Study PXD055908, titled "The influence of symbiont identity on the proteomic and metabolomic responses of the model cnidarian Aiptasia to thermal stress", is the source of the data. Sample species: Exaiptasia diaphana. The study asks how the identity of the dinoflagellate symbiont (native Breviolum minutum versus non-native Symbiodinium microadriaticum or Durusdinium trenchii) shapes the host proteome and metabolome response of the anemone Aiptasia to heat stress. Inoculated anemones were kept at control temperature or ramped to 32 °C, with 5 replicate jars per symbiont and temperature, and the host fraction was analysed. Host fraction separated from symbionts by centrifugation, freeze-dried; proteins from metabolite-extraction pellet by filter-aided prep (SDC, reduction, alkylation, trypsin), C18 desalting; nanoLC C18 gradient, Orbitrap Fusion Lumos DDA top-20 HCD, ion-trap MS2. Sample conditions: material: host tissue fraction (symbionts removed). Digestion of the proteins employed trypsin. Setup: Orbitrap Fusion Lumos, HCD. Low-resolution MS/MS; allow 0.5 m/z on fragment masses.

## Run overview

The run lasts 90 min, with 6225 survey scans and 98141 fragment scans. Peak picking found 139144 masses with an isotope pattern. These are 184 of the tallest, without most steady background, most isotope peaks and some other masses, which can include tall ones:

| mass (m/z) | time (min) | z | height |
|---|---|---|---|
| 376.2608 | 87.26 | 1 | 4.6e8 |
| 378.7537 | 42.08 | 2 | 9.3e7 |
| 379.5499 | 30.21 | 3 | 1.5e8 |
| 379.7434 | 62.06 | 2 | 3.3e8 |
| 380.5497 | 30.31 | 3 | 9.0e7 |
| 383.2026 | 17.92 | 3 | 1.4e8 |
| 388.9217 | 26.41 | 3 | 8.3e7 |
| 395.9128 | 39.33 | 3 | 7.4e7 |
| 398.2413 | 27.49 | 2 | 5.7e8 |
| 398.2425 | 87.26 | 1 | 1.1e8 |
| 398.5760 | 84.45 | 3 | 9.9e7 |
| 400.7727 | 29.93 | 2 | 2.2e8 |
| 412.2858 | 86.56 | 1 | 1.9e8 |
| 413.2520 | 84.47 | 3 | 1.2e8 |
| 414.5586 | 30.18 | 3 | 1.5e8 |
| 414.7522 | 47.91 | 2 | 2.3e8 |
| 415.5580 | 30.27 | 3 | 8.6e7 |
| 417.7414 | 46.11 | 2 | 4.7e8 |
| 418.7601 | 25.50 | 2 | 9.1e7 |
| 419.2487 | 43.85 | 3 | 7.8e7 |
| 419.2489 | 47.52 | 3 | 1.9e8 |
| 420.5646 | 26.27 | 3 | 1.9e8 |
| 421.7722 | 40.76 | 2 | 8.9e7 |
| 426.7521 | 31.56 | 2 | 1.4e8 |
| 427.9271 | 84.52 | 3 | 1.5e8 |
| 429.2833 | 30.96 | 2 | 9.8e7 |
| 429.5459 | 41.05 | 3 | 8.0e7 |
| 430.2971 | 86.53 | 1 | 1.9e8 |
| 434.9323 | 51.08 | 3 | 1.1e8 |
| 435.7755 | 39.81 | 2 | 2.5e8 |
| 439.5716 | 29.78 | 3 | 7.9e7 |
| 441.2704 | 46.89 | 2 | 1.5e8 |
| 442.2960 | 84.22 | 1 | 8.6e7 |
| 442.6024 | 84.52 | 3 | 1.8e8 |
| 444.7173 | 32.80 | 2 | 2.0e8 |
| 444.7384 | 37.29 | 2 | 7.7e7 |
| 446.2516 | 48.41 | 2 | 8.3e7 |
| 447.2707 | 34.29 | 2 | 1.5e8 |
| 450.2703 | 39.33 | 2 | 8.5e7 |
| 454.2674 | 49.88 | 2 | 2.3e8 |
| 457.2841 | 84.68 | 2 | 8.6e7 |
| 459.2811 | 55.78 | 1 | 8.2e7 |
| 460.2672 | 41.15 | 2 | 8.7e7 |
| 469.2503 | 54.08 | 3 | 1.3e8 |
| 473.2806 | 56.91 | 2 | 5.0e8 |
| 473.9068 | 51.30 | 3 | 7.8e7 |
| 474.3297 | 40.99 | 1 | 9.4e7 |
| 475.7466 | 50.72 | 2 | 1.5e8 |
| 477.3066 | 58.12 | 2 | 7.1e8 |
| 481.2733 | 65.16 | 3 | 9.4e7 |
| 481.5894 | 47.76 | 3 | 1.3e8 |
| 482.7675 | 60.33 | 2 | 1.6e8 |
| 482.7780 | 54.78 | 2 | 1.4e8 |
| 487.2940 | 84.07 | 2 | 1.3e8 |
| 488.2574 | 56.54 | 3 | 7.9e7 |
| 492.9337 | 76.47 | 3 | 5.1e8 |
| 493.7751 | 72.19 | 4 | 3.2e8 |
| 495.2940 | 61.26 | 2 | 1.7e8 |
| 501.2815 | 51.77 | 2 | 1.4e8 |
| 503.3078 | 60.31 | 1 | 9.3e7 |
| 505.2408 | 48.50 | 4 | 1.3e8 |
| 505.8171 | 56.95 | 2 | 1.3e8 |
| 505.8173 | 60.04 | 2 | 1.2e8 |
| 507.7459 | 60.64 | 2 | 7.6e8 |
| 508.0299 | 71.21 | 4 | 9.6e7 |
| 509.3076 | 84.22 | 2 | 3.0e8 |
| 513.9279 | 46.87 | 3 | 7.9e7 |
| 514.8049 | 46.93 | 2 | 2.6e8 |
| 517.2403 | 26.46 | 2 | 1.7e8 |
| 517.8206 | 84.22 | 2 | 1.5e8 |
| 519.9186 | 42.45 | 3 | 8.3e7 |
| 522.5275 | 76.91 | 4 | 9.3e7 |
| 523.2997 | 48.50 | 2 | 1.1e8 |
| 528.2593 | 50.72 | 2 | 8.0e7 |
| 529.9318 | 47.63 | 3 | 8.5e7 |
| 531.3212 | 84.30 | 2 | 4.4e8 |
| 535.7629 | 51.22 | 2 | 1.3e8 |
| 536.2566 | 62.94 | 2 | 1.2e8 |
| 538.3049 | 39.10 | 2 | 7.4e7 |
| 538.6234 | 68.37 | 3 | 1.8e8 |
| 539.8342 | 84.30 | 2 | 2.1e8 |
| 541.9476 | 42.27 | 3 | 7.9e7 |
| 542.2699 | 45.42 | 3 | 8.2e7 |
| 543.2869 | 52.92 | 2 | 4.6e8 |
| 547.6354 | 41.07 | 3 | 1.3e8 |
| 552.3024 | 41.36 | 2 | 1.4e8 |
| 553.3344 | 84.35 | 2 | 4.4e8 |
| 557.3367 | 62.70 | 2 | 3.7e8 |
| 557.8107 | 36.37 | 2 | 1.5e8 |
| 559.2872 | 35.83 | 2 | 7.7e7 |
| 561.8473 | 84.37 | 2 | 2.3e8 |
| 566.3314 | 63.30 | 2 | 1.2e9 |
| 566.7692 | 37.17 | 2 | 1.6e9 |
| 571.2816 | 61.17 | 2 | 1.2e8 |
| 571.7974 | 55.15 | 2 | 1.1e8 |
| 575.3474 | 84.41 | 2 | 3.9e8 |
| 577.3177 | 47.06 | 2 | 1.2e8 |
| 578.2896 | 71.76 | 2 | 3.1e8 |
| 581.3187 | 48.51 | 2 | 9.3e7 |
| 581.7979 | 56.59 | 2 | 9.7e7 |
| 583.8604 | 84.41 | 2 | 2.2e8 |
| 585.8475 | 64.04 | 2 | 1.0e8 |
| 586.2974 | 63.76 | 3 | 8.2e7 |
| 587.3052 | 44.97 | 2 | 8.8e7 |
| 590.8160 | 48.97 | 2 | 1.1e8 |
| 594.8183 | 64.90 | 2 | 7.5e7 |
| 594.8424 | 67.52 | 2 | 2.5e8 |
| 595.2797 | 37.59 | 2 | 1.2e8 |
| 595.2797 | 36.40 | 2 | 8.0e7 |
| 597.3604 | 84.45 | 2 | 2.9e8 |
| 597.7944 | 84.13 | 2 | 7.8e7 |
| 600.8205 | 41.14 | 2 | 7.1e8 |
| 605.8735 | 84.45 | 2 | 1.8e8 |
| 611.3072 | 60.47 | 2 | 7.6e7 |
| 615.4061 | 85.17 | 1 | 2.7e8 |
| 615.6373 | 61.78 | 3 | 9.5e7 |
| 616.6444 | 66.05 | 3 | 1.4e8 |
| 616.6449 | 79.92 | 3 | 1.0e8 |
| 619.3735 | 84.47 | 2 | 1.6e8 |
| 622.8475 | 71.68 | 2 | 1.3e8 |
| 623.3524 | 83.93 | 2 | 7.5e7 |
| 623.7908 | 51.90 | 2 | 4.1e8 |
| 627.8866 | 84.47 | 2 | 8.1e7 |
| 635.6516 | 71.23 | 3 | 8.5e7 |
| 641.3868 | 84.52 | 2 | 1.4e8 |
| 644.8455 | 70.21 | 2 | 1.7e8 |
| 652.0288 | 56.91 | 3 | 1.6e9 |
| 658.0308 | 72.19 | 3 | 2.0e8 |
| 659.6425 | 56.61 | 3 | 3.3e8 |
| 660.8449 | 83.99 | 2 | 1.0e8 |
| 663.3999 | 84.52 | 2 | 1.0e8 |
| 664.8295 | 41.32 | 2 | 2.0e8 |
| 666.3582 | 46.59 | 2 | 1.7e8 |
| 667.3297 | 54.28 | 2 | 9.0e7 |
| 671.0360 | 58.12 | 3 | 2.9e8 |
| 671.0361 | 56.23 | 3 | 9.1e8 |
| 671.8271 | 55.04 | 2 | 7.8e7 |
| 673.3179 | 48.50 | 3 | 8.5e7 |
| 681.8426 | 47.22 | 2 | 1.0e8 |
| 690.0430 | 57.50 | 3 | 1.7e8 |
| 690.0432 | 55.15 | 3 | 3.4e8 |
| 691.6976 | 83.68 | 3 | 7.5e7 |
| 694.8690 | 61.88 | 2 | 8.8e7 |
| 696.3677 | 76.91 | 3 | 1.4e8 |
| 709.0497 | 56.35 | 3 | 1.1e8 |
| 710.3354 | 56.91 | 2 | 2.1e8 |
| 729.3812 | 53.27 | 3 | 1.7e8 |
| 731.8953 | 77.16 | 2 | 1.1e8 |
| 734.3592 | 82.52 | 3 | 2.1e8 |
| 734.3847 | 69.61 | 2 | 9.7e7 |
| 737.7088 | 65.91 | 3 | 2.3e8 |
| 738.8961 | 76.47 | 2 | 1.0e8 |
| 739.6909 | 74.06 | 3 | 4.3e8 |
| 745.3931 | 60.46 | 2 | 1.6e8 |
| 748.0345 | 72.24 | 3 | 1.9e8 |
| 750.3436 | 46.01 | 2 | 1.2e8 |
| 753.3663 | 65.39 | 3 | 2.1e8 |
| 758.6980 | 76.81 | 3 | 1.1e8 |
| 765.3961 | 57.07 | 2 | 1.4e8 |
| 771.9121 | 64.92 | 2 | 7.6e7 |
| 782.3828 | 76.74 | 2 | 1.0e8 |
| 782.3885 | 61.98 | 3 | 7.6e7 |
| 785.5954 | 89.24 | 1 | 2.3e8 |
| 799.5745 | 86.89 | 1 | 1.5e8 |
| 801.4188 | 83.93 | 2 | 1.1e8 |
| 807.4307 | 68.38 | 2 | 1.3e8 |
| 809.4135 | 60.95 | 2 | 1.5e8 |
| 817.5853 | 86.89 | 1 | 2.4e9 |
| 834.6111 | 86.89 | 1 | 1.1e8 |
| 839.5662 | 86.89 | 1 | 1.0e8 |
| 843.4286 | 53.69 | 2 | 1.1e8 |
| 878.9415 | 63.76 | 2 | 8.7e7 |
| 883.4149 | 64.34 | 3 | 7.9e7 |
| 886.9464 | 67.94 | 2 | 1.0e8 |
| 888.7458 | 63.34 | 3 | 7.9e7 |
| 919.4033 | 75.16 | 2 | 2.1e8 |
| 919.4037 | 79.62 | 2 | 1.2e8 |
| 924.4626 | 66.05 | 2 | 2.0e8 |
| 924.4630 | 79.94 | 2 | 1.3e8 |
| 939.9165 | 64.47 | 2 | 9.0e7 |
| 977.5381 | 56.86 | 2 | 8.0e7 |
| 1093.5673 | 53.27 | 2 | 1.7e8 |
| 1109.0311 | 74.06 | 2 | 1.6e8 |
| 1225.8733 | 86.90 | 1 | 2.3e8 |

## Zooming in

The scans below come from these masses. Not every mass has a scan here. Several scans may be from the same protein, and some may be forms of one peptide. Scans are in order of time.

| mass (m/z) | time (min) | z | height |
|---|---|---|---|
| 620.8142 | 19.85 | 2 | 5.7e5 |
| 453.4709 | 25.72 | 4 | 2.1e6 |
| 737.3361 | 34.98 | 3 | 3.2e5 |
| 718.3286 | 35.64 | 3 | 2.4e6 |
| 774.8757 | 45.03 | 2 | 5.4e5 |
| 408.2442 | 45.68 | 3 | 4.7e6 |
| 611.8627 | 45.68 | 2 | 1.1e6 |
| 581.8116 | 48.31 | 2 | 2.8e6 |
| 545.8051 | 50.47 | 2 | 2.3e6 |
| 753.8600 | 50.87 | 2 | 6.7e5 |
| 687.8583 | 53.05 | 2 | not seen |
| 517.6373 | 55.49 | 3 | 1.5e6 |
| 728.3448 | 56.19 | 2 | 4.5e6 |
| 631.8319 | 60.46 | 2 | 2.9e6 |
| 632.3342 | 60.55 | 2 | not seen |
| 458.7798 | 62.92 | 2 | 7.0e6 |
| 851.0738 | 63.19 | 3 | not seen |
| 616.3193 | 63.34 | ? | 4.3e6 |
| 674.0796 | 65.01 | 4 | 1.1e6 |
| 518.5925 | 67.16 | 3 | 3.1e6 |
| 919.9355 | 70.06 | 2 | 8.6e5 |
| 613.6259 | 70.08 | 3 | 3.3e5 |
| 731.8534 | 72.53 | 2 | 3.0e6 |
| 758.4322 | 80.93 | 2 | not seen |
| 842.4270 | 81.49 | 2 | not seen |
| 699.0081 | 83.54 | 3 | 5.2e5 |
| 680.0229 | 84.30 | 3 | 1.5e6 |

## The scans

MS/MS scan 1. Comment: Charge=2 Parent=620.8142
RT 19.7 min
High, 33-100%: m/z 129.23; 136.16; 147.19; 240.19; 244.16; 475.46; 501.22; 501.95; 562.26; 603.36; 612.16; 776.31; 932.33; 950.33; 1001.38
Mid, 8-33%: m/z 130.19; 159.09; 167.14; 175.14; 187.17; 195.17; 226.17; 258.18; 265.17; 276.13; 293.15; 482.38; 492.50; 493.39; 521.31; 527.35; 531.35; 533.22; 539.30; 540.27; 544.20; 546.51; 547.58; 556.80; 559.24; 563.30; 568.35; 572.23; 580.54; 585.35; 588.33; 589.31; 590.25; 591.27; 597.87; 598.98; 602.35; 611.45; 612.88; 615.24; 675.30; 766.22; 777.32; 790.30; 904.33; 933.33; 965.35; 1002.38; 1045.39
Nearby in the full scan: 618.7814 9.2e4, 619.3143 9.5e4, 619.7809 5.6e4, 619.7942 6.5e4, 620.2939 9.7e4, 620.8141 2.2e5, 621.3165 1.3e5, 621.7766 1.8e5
Peptide: [-17.0265]-QKPQSVDQAEK (confidence 99%)
Assignments: 147.19 y1, 276.13 y2, 475.46 y4, 590.25 y5, 776.31 y7, 904.33 y8, 1001.38 y9, 501.22 y9^2, 240.19 b2, 766.22 b7, 965.35 b9, 129.23 y1-18, 258.18 y2-18, 572.23 y5-18, 612.16 precursor-18^2, 777.32 y7+i, 1002.38 y9+i

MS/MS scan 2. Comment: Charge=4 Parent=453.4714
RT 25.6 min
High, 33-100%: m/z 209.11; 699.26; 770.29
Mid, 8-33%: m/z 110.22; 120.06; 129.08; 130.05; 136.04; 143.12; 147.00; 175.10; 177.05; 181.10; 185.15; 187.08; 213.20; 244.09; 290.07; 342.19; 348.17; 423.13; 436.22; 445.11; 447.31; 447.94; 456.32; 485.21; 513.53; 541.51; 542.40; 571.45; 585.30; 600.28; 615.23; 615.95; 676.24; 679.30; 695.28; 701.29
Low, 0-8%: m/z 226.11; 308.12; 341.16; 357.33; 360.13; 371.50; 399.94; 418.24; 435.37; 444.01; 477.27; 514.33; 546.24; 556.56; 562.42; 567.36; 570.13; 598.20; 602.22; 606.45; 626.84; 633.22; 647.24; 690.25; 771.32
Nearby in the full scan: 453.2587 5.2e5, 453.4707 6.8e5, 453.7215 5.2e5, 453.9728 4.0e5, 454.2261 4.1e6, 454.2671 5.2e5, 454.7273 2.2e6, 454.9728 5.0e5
Peptide: KDPLSEDDLDHGEGRK (confidence 99%)
Assignments: 147.00 y1, 360.13 y3, 546.24 y5, 456.32 y8^2, 571.45 y10^2, 679.30 y12^2, 244.09 b2, 341.16 b3, 633.22 b11^2, 129.08 y1-18, 226.11 b2-18, 436.22 b4-18, 342.19 y3-18 or y6^2, 110.22 Imm-H

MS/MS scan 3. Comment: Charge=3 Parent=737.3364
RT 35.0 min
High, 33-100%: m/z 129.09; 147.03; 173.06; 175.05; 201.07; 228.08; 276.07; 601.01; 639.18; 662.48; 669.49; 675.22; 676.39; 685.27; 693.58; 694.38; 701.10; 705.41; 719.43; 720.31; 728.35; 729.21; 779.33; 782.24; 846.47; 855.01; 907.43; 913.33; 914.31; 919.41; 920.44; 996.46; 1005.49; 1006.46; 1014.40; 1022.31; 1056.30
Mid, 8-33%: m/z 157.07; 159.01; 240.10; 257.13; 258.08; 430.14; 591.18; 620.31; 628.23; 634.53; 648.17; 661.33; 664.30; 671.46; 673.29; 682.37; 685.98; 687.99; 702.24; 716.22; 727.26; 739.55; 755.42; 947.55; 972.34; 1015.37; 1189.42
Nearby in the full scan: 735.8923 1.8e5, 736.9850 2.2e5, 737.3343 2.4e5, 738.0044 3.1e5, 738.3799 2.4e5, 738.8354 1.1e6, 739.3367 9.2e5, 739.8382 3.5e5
Peptide: [+57.0215]-VTDEQQDSEVDKTTELC[+57.0215]R (confidence 70%) / VTD[+57.0215]EQQDSEVDKTTELC[+57.0215]R (confidence 10%)
The fragments leave the site open.
Assignments for the first candidate: 175.05 y1, 779.33 y6, 907.43 y7, 1022.31 y8, 669.49 y11^2, 727.26 y12^2, 855.01 y14^2, 919.41 y15^2, 157.07 b1, 258.08 b2, 716.22 b12^2, 661.33 y5-17, 240.10 b2-18, 129.09 a1

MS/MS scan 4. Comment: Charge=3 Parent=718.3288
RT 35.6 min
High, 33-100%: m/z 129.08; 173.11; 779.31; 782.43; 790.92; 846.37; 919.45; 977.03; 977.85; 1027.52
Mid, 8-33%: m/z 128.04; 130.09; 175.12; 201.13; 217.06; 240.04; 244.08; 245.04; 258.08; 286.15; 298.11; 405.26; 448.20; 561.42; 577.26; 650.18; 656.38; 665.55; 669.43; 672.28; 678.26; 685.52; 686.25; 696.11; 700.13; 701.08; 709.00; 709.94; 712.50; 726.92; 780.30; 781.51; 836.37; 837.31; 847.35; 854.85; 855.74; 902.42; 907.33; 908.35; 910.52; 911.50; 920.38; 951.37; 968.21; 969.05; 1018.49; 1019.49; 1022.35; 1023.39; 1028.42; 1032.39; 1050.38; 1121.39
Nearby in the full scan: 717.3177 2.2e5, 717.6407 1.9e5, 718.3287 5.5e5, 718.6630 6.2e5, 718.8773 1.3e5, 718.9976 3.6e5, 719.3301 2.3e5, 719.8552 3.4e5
Peptide: VTDEQQDSEVDKTTELC[+57.0215]R (confidence 99%)
Assignments: 175.12 y1, 448.20 y3, 577.26 y4, 678.26 y5, 779.31 y6, 907.33 y7, 1022.35 y8, 1121.39 y9, 561.42 y9^2, 669.43 y11^2, 726.92 y12^2, 790.92 y13^2, 854.85 y14^2, 919.45 y15^2, 977.03 y16^2, 1027.52 y17^2, 685.52 y17^3, 201.13 b2, 701.08 b6, 1032.39 b9, 298.11 b3-18, 173.11 a2, 712.50 precursor-18^3, 780.30 y6+i, 908.35 y7+i, 1023.39 y8+i

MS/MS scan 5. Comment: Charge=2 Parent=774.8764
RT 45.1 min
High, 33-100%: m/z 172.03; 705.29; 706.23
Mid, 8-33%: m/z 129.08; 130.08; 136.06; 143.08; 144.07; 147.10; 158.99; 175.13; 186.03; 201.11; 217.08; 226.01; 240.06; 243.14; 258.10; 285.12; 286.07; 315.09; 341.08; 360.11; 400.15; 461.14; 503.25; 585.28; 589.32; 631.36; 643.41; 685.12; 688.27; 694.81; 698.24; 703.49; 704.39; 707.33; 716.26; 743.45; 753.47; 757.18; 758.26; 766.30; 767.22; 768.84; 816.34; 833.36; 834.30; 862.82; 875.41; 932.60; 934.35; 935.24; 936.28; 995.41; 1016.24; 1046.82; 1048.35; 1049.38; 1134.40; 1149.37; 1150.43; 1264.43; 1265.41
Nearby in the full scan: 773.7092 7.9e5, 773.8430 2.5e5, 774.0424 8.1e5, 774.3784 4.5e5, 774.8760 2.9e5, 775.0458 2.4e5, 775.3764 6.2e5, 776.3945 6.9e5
Peptide: NGLDTNTQPFTANR (confidence 99%)
Assignments: 175.13 y1, 360.11 y3, 461.14 y4, 705.29 y6, 833.36 y7, 934.35 y8, 1048.35 y9, 1149.37 y10, 1264.43 y11, 172.03 b2, 285.12 b3, 400.15 b4, 716.26 b7, 698.24 b7-18, 688.27 y6-17 or a7, 816.34 y7-17 or a8, 706.23 y6+i, 834.30 y7+i, 1049.38 y9+i, 1265.41 y11+i

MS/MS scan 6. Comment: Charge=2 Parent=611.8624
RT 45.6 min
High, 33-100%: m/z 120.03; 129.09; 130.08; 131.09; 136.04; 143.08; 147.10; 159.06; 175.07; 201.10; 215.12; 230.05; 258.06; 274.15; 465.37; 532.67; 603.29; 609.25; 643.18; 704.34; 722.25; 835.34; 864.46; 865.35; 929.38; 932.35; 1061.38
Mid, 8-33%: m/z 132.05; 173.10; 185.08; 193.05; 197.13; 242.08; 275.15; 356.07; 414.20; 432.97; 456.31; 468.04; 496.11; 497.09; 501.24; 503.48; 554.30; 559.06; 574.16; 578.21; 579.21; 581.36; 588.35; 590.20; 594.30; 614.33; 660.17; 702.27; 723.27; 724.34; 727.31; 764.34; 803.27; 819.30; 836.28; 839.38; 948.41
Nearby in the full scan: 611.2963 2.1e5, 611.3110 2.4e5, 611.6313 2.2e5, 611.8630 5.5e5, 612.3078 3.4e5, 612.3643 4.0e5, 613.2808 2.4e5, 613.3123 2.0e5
Peptide: SAAEHLILLQK (confidence 99%)
Assignments: 147.10 y1, 275.15 y2, 501.24 y4, 614.33 y5, 864.46 y7, 432.97 y7^2, 159.06 b2, 230.05 b3, 496.11 b5, 609.25 b6, 722.25 b7, 835.34 b8, 948.41 b9, 129.09 y1-18, 704.34 b7-18, 836.28 b8+i

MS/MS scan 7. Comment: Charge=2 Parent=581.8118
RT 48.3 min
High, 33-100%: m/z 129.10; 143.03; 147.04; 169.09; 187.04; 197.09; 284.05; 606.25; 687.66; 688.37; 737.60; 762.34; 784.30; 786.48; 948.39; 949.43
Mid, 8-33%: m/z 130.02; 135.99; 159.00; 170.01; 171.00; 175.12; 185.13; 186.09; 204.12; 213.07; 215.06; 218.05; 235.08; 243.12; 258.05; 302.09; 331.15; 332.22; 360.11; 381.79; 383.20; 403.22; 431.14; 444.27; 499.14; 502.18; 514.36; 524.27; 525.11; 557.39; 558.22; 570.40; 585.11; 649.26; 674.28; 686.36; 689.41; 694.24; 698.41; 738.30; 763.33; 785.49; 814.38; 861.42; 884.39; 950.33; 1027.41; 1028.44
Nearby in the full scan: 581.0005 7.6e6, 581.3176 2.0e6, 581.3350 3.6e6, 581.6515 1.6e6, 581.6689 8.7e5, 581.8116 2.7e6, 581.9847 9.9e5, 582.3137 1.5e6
Peptide: DVSVIM[+15.9949]VAQGK (confidence 99%)
Assignments: 147.04 y1, 204.12 y2, 403.22 y4, 502.18 y5, 649.26 y6, 762.34 y7, 381.79 y7^2, 861.42 y8, 431.14 y8^2, 948.39 y9, 524.27 y10^2, 215.06 b2, 302.09 b3, 514.36 b5, 129.10 y1-18, 197.09 b2-18, 284.05 b3-18, 383.20 b4-18, 187.04 a2, 763.33 y7+i

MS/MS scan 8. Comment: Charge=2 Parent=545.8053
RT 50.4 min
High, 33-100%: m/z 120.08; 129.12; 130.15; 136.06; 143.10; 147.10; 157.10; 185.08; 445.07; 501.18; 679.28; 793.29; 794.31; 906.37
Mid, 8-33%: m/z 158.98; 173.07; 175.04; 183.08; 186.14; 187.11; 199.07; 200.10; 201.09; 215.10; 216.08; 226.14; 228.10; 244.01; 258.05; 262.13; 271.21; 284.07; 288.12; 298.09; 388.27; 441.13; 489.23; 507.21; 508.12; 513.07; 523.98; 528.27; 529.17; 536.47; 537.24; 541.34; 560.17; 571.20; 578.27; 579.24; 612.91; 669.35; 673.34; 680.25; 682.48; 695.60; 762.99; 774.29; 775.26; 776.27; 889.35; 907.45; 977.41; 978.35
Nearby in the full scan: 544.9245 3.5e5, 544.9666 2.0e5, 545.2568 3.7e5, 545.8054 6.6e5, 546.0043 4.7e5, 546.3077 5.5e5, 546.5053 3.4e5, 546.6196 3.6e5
Peptide: LAINTAQFGR (confidence 99%)
Assignments: 175.04 y1, 507.21 y4, 578.27 y5, 679.28 y6, 793.29 y7, 906.37 y8, 977.41 y9, 185.08 b2, 298.09 b3, 215.10 y2-17, 776.27 y7-17, 889.35 y8-17, 157.10 a2, 489.23 y4-18 or y9^2, 120.08 Imm-F, 680.25 y6+i, 794.31 y7+i, 907.45 y8+i

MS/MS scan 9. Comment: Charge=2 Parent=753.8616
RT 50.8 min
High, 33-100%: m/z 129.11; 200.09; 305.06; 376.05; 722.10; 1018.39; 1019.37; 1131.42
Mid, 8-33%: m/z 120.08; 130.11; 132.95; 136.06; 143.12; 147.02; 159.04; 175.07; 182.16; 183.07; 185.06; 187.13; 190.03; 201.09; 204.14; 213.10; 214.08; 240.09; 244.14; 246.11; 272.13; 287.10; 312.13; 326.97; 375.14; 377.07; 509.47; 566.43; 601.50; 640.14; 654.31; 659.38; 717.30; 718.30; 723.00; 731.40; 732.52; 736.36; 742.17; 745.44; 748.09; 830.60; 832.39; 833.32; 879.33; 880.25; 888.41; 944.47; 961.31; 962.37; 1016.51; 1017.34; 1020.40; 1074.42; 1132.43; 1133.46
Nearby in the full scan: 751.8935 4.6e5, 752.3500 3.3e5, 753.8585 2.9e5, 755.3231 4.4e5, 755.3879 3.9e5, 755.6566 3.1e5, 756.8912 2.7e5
Peptide: [+42.0106]-M[+15.9949]DALGEDTLKEAR (confidence 99%)
Assignments: 175.07 y1, 246.11 y2, 375.14 y3, 717.30 y6, 832.39 y7, 961.31 y8, 1018.39 y9, 1131.42 y10, 566.43 y10^2, 659.38 y12^2, 190.03 b1, 305.06 b2, 376.05 b3, 944.47 y8-17, 287.10 b2-18, 377.07 b3+i, 718.30 y6+i, 833.32 y7+i, 962.37 y8+i, 1019.37 y9+i

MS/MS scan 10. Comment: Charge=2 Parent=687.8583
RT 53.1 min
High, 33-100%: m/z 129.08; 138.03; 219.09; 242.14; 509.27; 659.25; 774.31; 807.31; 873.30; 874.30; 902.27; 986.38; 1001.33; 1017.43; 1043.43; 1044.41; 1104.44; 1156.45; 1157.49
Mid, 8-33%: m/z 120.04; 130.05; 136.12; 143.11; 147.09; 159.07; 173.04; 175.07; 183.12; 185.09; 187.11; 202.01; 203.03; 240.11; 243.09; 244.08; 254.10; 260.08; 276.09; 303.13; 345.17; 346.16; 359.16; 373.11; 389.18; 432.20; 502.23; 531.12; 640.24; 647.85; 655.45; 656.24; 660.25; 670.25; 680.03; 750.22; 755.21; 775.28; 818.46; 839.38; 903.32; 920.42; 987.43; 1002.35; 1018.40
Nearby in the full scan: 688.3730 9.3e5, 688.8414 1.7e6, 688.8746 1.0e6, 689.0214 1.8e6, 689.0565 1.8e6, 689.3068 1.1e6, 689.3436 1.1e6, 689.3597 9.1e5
Peptide: AM[+15.9949]LGLVDQVEQR (confidence 99%)
Assignments: 175.07 y1, 303.13 y2, 432.20 y3, 531.12 y4, 659.25 y5, 774.31 y6, 873.30 y7, 986.38 y8, 1043.43 y9, 1156.45 y10, 219.09 b2, 389.18 b4, 502.23 b5, 660.25 y5+i, 775.28 y6+i, 874.30 y7+i, 987.43 y8+i, 1044.41 y9+i, 1157.49 y10+i

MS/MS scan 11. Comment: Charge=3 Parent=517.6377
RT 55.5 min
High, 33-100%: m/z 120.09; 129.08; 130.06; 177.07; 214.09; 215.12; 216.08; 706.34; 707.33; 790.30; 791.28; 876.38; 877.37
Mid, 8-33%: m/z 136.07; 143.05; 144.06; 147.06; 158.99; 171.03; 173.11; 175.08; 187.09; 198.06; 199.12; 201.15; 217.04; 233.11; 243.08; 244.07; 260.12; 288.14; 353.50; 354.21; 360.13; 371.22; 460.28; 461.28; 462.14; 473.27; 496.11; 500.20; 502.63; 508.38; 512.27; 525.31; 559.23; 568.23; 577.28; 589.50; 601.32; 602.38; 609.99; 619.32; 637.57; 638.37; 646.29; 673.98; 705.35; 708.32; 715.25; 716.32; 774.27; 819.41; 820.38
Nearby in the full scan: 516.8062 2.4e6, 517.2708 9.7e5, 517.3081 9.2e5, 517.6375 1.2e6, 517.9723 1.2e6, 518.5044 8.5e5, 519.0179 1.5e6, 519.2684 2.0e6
Peptide: [+57.0215]-FKEVFKDNIIIK (confidence 85%)
Assignments: 147.06 y1, 260.12 y2, 715.25 y6, 496.11 y8^2, 609.99 y10^2, 673.98 y11^2, 646.29 b10^2, 129.08 y1-18, 177.07 a1, 120.09 Imm-F

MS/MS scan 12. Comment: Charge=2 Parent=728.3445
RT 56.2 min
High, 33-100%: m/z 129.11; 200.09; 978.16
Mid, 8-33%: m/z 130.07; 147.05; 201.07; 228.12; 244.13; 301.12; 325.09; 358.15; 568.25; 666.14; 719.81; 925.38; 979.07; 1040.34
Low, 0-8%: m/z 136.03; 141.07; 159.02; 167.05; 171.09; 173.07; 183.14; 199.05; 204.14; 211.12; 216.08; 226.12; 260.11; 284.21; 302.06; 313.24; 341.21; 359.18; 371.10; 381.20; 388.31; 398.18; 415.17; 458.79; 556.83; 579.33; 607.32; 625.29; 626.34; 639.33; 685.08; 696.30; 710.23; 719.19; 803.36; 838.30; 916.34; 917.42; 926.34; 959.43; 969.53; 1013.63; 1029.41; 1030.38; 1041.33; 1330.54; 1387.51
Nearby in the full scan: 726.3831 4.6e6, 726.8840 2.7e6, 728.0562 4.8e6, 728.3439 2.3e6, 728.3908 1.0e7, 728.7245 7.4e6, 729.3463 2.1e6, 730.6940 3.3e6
Peptide: QSSLDSGDC[+57.0215]FVLK (confidence 90%)
Assignments: 147.05 y1, 260.11 y2, 359.18 y3, 666.14 y5, 838.30 y7, 925.38 y8, 1040.34 y9, 216.08 b2, 129.11 y1-18, 341.21 y3-18, 568.25 y10-18^2, 199.05 b2-17, 398.18 b4-18, 1041.33 y9+i

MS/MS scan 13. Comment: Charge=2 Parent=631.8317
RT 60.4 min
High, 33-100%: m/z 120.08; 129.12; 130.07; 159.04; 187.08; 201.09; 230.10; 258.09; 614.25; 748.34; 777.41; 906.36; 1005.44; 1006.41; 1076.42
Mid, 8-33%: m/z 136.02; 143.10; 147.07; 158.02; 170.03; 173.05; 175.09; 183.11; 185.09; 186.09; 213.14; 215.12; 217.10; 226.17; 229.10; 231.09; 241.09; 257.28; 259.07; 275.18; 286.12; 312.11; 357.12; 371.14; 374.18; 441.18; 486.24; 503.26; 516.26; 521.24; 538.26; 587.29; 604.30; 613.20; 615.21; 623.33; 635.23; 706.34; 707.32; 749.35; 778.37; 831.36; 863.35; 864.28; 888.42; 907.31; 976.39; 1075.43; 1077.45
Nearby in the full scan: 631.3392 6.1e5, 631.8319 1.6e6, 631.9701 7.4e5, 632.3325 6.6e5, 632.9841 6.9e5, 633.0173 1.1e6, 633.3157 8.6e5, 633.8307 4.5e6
Peptide: WAVEAANFVQK (confidence 99%)
Assignments: 147.07 y1, 275.18 y2, 374.18 y3, 521.24 y4, 635.23 y5, 706.34 y6, 777.41 y7, 906.36 y8, 1005.44 y9, 1076.42 y10, 258.09 b2, 357.12 b3, 486.24 b4, 129.12 y1-18, 130.07 y1-17, 888.42 y8-18, 230.10 a2, 503.26 y4-18 or y9^2, 120.08 Imm-F, 707.32 y6+i, 778.37 y7+i, 907.31 y8+i, 1006.41 y9+i, 1077.45 y10+i

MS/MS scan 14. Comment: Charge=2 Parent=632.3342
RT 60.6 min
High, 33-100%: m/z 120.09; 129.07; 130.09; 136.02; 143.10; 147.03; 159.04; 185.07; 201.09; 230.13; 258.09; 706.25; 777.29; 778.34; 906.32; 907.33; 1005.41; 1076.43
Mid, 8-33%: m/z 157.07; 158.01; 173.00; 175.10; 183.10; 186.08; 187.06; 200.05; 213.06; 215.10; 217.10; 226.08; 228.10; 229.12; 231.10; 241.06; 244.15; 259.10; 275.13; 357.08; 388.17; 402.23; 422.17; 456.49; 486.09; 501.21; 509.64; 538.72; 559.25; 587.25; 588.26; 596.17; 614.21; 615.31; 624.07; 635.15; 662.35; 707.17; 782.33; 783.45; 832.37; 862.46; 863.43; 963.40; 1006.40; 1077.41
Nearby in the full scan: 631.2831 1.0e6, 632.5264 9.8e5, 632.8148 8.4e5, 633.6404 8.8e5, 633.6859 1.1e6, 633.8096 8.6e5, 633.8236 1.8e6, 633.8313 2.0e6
Peptide: WAVEAANFVQK as its M+1 isotope (confidence 99%)
Assignments: 147.03 y1, 275.13 y2, 635.15 y5, 706.25 y6, 777.29 y7, 906.32 y8, 1005.41 y9, 1076.43 y10, 538.72 y10^2, 258.09 b2, 357.08 b3, 486.09 b4, 129.07 y1-18, 230.13 a2, 120.09 Imm-F, 707.17 y6+i, 907.33 y8+i, 1006.40 y9+i, 1077.41 y10+i

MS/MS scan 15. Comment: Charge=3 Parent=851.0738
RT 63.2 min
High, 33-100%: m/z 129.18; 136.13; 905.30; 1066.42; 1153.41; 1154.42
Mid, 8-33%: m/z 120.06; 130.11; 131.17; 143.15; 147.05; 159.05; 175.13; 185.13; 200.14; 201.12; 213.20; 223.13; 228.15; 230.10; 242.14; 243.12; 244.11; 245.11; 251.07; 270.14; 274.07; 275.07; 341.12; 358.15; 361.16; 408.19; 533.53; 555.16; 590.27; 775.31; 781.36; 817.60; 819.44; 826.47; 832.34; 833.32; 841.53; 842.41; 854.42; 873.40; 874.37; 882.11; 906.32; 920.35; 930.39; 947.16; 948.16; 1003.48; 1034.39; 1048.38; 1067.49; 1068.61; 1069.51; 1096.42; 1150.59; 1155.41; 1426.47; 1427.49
Peptide: YSYDELQNNEDLPDHLDLTKK as its M+1 isotope (confidence 99%)
Assignments: 147.05 y1, 854.42 y7, 1066.42 y9, 590.27 y10^2, 826.47 y14^2, 947.16 y16^2, 1069.51 y18^2, 1150.59 y19^2, 251.07 b2, 129.18 y1-18, 358.15 y3-18, 223.13 a2, 136.13 Imm-Y, 1067.49 y9+i

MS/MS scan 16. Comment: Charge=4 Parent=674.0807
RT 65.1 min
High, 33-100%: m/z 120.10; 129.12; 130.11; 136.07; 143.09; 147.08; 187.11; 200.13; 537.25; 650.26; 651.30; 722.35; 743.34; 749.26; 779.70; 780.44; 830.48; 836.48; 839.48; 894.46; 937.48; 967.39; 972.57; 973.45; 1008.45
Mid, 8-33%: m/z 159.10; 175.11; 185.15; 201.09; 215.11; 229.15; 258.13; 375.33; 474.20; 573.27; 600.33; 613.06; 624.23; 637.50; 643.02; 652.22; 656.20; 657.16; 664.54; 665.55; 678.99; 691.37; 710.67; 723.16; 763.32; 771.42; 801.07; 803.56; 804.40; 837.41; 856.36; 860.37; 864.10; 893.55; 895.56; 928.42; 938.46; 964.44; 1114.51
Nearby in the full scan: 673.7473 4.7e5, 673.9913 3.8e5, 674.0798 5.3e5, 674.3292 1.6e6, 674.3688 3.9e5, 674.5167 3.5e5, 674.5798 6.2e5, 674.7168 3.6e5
Peptide: EHGAAALVASDIDSNQFHDDAIQIR (confidence 99%)
Assignments: 175.11 y1, 600.33 y5, 830.48 y7, 967.39 y8, 678.99 y11^2, 722.35 y12^2, 779.70 y13^2, 836.48 y14^2, 937.48 y16^2, 743.34 y20^3, 537.25 b6, 650.26 b7, 749.26 b8, 375.33 b8^2, 864.10 b17^2, 928.42 y16-18^2, 1114.51 y9 or y20^2, 120.10 Imm-F, 651.30 b7+i

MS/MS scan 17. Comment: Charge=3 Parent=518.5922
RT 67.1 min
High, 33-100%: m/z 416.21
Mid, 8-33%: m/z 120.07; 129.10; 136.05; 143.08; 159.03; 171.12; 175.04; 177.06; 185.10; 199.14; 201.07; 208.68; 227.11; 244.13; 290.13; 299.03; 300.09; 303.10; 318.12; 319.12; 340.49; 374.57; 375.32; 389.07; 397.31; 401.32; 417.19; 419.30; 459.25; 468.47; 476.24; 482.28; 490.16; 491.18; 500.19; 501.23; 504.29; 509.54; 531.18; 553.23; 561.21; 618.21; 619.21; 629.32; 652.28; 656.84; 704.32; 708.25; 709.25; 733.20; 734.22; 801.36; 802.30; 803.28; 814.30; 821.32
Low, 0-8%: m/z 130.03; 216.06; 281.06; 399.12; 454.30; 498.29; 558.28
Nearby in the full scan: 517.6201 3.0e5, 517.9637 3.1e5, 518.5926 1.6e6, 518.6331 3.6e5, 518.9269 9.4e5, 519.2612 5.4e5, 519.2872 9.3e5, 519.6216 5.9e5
Peptide: [+57.0215]-FLKDFIDSDPSGR (confidence 55%) / FLKD[+57.0215]FIDSDPSGR (confidence 15%)
The fragments leave the site open.
Assignments for the first candidate: 175.04 y1, 319.12 y3, 416.21 y4, 208.68 y4^2, 531.18 y5, 733.20 y7, 318.12 b2, 561.21 b4, 281.06 b4^2, 708.25 b5, 821.32 b6, 399.12 y4-17, 177.06 a1, 290.13 a2, 618.21 y6 or b10^2, 120.07 Imm-F, 417.19 y4+i, 709.25 b5+i, 734.22 y7+i

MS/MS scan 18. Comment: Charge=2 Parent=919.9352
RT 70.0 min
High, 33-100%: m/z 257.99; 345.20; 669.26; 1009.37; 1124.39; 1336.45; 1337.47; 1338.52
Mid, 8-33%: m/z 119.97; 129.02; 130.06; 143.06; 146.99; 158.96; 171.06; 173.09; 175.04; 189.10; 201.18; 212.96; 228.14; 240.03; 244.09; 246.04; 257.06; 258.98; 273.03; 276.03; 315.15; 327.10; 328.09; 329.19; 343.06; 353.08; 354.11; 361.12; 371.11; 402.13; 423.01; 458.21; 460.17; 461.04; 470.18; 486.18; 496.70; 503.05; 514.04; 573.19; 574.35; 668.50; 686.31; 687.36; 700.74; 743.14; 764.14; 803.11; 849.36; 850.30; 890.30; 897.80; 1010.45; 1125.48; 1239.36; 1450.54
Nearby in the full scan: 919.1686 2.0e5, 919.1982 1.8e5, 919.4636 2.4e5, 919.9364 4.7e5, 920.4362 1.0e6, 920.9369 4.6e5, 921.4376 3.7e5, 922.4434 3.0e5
Peptide: TSSLNPDDC[+57.0215]YILDVAR (confidence 99%)
Assignments: 175.04 y1, 246.04 y2, 345.20 y3, 460.17 y4, 573.19 y5, 686.31 y6, 849.36 y7, 1009.37 y8, 1124.39 y9, 1239.36 y10, 1336.45 y11, 1450.54 y12, 189.10 b2, 276.03 b3, 503.05 b5, 327.10 y3-18, 328.09 y3-17, 171.06 b2-18, 257.99 b3-18, 371.11 b4-18, 486.18 b5-17, 361.12 a4, 669.26 y11^2 or y6-17, 461.04 y4+i, 850.30 y7+i, 1010.45 y8+i, 1125.48 y9+i, 1337.47 y11+i

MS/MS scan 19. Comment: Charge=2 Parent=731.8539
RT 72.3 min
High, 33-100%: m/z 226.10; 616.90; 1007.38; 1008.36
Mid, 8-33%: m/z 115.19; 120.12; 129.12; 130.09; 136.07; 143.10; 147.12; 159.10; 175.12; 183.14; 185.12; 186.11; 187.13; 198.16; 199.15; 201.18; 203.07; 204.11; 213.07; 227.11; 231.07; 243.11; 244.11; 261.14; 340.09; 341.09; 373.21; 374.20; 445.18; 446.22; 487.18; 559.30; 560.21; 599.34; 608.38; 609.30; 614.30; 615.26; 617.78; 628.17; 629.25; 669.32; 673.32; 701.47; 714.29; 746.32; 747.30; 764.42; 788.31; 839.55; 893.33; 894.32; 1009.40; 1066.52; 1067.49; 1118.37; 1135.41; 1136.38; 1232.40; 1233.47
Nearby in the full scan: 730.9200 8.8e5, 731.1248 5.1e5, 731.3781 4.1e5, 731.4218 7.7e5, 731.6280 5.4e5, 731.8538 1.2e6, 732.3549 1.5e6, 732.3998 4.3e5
Peptide: TEPQNFWDALGGK (confidence 99%)
Assignments: 147.12 y1, 204.11 y2, 261.14 y3, 374.20 y4, 445.18 y5, 560.21 y6, 746.32 y7, 893.33 y8, 1007.38 y9, 1135.41 y10, 1232.40 y11, 616.90 y11^2, 231.07 b2, 129.12 y1-18, 243.11 y3-18, 213.07 b2-18, 203.07 a2, 120.12 Imm-F, 159.10 Imm-W, 747.30 y7+i, 894.32 y8+i, 1008.36 y9+i, 1136.38 y10+i, 1233.47 y11+i

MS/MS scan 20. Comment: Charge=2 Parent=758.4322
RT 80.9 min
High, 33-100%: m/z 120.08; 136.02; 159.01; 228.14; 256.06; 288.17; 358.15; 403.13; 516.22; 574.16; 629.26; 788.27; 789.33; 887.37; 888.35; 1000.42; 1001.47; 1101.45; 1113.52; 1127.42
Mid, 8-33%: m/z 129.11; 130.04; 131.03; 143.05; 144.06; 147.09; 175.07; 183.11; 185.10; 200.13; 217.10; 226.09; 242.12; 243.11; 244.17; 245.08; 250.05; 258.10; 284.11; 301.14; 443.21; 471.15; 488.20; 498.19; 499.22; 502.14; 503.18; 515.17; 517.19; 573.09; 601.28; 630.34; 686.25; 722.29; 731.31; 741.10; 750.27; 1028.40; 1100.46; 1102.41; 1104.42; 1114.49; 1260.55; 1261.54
Peptide: [+57.0215]-TPFLLVGTQVDLR (confidence 75%)
Assignments: 175.07 y1, 288.17 y2, 502.14 y4, 731.31 y6, 788.27 y7, 887.37 y8, 1000.42 y9, 1260.55 y11, 159.01 b1, 256.06 b2, 516.22 b4, 629.26 b5, 498.19 b4-18, 228.14 a2, 488.20 a4, 601.28 a5, 403.13 y3 or b3, 1113.52 y10 or b10, 120.08 Imm-F, 517.19 b4+i, 789.33 y7+i, 888.35 y8+i, 1001.47 y9+i, 1261.54 y11+i

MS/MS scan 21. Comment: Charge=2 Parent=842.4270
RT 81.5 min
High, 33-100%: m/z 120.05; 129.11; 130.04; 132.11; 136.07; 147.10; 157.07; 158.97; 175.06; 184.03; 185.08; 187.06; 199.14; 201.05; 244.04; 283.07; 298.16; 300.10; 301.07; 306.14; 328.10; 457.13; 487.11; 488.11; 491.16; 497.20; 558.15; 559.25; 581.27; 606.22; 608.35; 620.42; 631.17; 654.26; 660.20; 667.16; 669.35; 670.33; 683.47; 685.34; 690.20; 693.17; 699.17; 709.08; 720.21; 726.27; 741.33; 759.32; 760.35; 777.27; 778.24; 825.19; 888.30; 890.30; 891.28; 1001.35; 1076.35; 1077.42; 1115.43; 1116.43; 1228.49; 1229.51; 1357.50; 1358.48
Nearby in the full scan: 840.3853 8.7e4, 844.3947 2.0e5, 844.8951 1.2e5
Peptide: AIIYFWIGNDSEQK (confidence 95%)
Assignments: 147.10 y1, 491.16 y4, 606.22 y5, 720.21 y6, 777.27 y7, 890.30 y8, 1076.35 y9, 185.08 b2, 298.16 b3, 608.35 b5, 157.07 a2, 120.05 Imm-F, 136.07 Imm-Y, 158.97 Imm-W, 778.24 y7+i, 891.28 y8+i, 1077.42 y9+i

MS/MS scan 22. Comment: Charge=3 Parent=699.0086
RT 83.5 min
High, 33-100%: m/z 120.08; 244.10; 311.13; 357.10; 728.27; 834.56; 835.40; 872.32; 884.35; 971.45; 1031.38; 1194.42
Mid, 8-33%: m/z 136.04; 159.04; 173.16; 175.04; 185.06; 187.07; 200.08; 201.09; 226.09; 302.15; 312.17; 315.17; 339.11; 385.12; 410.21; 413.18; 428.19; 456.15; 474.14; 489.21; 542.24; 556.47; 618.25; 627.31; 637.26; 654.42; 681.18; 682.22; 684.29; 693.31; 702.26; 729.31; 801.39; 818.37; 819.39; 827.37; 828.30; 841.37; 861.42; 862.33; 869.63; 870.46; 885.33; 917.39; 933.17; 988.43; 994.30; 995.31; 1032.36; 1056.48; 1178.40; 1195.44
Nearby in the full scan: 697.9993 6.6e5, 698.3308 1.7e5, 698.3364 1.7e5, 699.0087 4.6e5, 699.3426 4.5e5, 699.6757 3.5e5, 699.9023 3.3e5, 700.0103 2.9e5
Peptide: ENIAPGFTAYFGVWETHR (confidence 99%)
Assignments: 175.04 y1, 413.18 y3, 542.24 y4, 728.27 y5, 827.37 y6, 884.35 y7, 1031.38 y8, 1194.42 y9, 834.56 y14^2, 618.25 y16^3, 244.10 b2, 357.10 b3, 428.19 b4, 917.39 y16-18^2, 226.09 b2-18, 339.11 b3-18, 410.21 b4-18, 684.29 b13^2 or y11^2, 120.08 Imm-F, 136.04 Imm-Y, 159.04 Imm-W, 885.33 y7+i, 1032.36 y8+i, 1195.44 y9+i

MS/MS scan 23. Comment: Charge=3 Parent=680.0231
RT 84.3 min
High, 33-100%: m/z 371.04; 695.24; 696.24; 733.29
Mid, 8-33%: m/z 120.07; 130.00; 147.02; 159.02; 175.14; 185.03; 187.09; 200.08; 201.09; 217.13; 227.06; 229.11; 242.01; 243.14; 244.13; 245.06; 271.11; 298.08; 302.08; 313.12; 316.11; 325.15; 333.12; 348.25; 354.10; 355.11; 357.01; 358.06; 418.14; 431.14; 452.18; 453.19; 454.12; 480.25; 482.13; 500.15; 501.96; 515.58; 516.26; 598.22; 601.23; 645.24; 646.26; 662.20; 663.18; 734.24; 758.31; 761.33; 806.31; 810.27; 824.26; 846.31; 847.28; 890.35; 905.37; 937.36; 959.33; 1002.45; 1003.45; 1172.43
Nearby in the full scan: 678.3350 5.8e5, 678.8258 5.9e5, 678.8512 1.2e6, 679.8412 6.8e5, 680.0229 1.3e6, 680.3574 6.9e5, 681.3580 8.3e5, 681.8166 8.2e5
Peptide: [+57.0215]-NVFDEAILAALEPPEQPK (confidence 70%)
Assignments: 147.02 y1, 244.13 y2, 598.22 y5, 695.24 y6, 348.25 y6^2, 824.26 y7, 271.11 b2, 418.14 b3, 662.20 b5, 733.29 b6, 846.31 b7, 959.33 b8, 130.00 y1-17, 227.06 y2-17, 354.10 y3-18, 806.31 y7-18, 243.14 a2, 937.36 y8 or b17-18^2, 120.07 Imm-F, 696.24 y6+i, 734.24 b6+i, 847.28 b7+i

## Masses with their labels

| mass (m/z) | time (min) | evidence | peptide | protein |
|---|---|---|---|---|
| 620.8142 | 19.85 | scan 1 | [-17.0265]-QKPQSVDQAEK | Cell division control protein 42 homolog (A0A913Y9T7) |
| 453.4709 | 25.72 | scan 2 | KDPLSEDDLDHGEGRK | HP domain-containing protein (A0A913X6B7) |
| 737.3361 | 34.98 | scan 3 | [+57.0215]-VTDEQQDSEVDKTTELC[+57.0215]R (uncertain) | HP domain-containing protein (A0A913X6B7), if the peptide is right |
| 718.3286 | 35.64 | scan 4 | VTDEQQDSEVDKTTELC[+57.0215]R | HP domain-containing protein (A0A913X6B7) |
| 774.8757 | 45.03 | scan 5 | NGLDTNTQPFTANR | Protein DD3-3 (A0A913X3A0) |
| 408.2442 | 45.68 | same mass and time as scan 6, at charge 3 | SAAEHLILLQK | HP domain-containing protein (A0A913X6B7) |
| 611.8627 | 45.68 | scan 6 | SAAEHLILLQK | HP domain-containing protein (A0A913X6B7) |
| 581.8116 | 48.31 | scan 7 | DVSVIM[+15.9949]VAQGK | HP domain-containing protein (A0A913X6B7) |
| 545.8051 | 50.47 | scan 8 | LAINTAQFGR | Protein DD3-3 (A0A913X3A0) |
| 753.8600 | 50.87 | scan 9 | [+42.0106]-M[+15.9949]DALGEDTLKEAR | HP domain-containing protein (A0A913X6B7) |
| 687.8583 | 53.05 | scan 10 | AM[+15.9949]LGLVDQVEQR | Uncharacterized protein (A0A913XIG1) |
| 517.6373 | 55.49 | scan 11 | [+57.0215]-FKEVFKDNIIIK | HP domain-containing protein (A0A913X6B7) |
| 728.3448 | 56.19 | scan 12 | QSSLDSGDC[+57.0215]FVLK | HP domain-containing protein (A0A913X6B7) |
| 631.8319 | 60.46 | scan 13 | WAVEAANFVQK | Uncharacterized protein (A0A913XIG1) |
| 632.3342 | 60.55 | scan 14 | WAVEAANFVQK as its M+1 isotope | Uncharacterized protein (A0A913XIG1) |
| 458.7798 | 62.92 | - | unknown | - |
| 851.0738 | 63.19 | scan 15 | YSYDELQNNEDLPDHLDLTKK as its M+1 isotope | HP domain-containing protein (A0A913X6B7) |
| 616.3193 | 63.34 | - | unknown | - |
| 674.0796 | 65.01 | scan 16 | EHGAAALVASDIDSNQFHDDAIQIR | HP domain-containing protein (A0A913X6B7) |
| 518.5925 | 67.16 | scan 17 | [+57.0215]-FLKDFIDSDPSGR (uncertain) | HP domain-containing protein (A0A913X6B7), if the peptide is right |
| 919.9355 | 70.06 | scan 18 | TSSLNPDDC[+57.0215]YILDVAR | HP domain-containing protein (A0A913X6B7) |
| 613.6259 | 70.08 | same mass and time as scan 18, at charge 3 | TSSLNPDDC[+57.0215]YILDVAR | HP domain-containing protein (A0A913X6B7) |
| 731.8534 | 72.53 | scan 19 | TEPQNFWDALGGK | HP domain-containing protein (A0A913X6B7) |
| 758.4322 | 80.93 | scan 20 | [+57.0215]-TPFLLVGTQVDLR (uncertain) | Cell division control protein 42 homolog (A0A913Y9T7), if the peptide is right |
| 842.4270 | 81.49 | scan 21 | AIIYFWIGNDSEQK | HP domain-containing protein (A0A913X6B7) |
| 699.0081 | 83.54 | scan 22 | ENIAPGFTAYFGVWETHR | HP domain-containing protein (A0A913X6B7) |
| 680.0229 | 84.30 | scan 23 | [+57.0215]-NVFDEAILAALEPPEQPK (uncertain) | Cell division control protein 42 homolog (A0A913Y9T7), if the peptide is right |

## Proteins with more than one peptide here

- Scans 2, 4, 6, 7, 9, 11, 12, 15, 16, 18, 19, 21 and 22: 13 peptides of HP domain-containing protein (A0A913X6B7). These scans cover residues 1-13, 111-122, 160-175, 246-263, 276-288, 388-403, 452-490, 597-609, 704-732, 753-763 and 769-789 of its 827 residues. Scans 3 and 17 may belong here too.
- Scans 5 and 8: 2 peptides of Protein DD3-3 (A0A913X3A0). These scans cover residues 135-148 and 427-436 of its 653 residues.
- Scans 10, 13 and 14: 2 peptides of Uncharacterized protein (A0A913XIG1). These scans cover residues 187-198 and 213-223 of its 229 residues.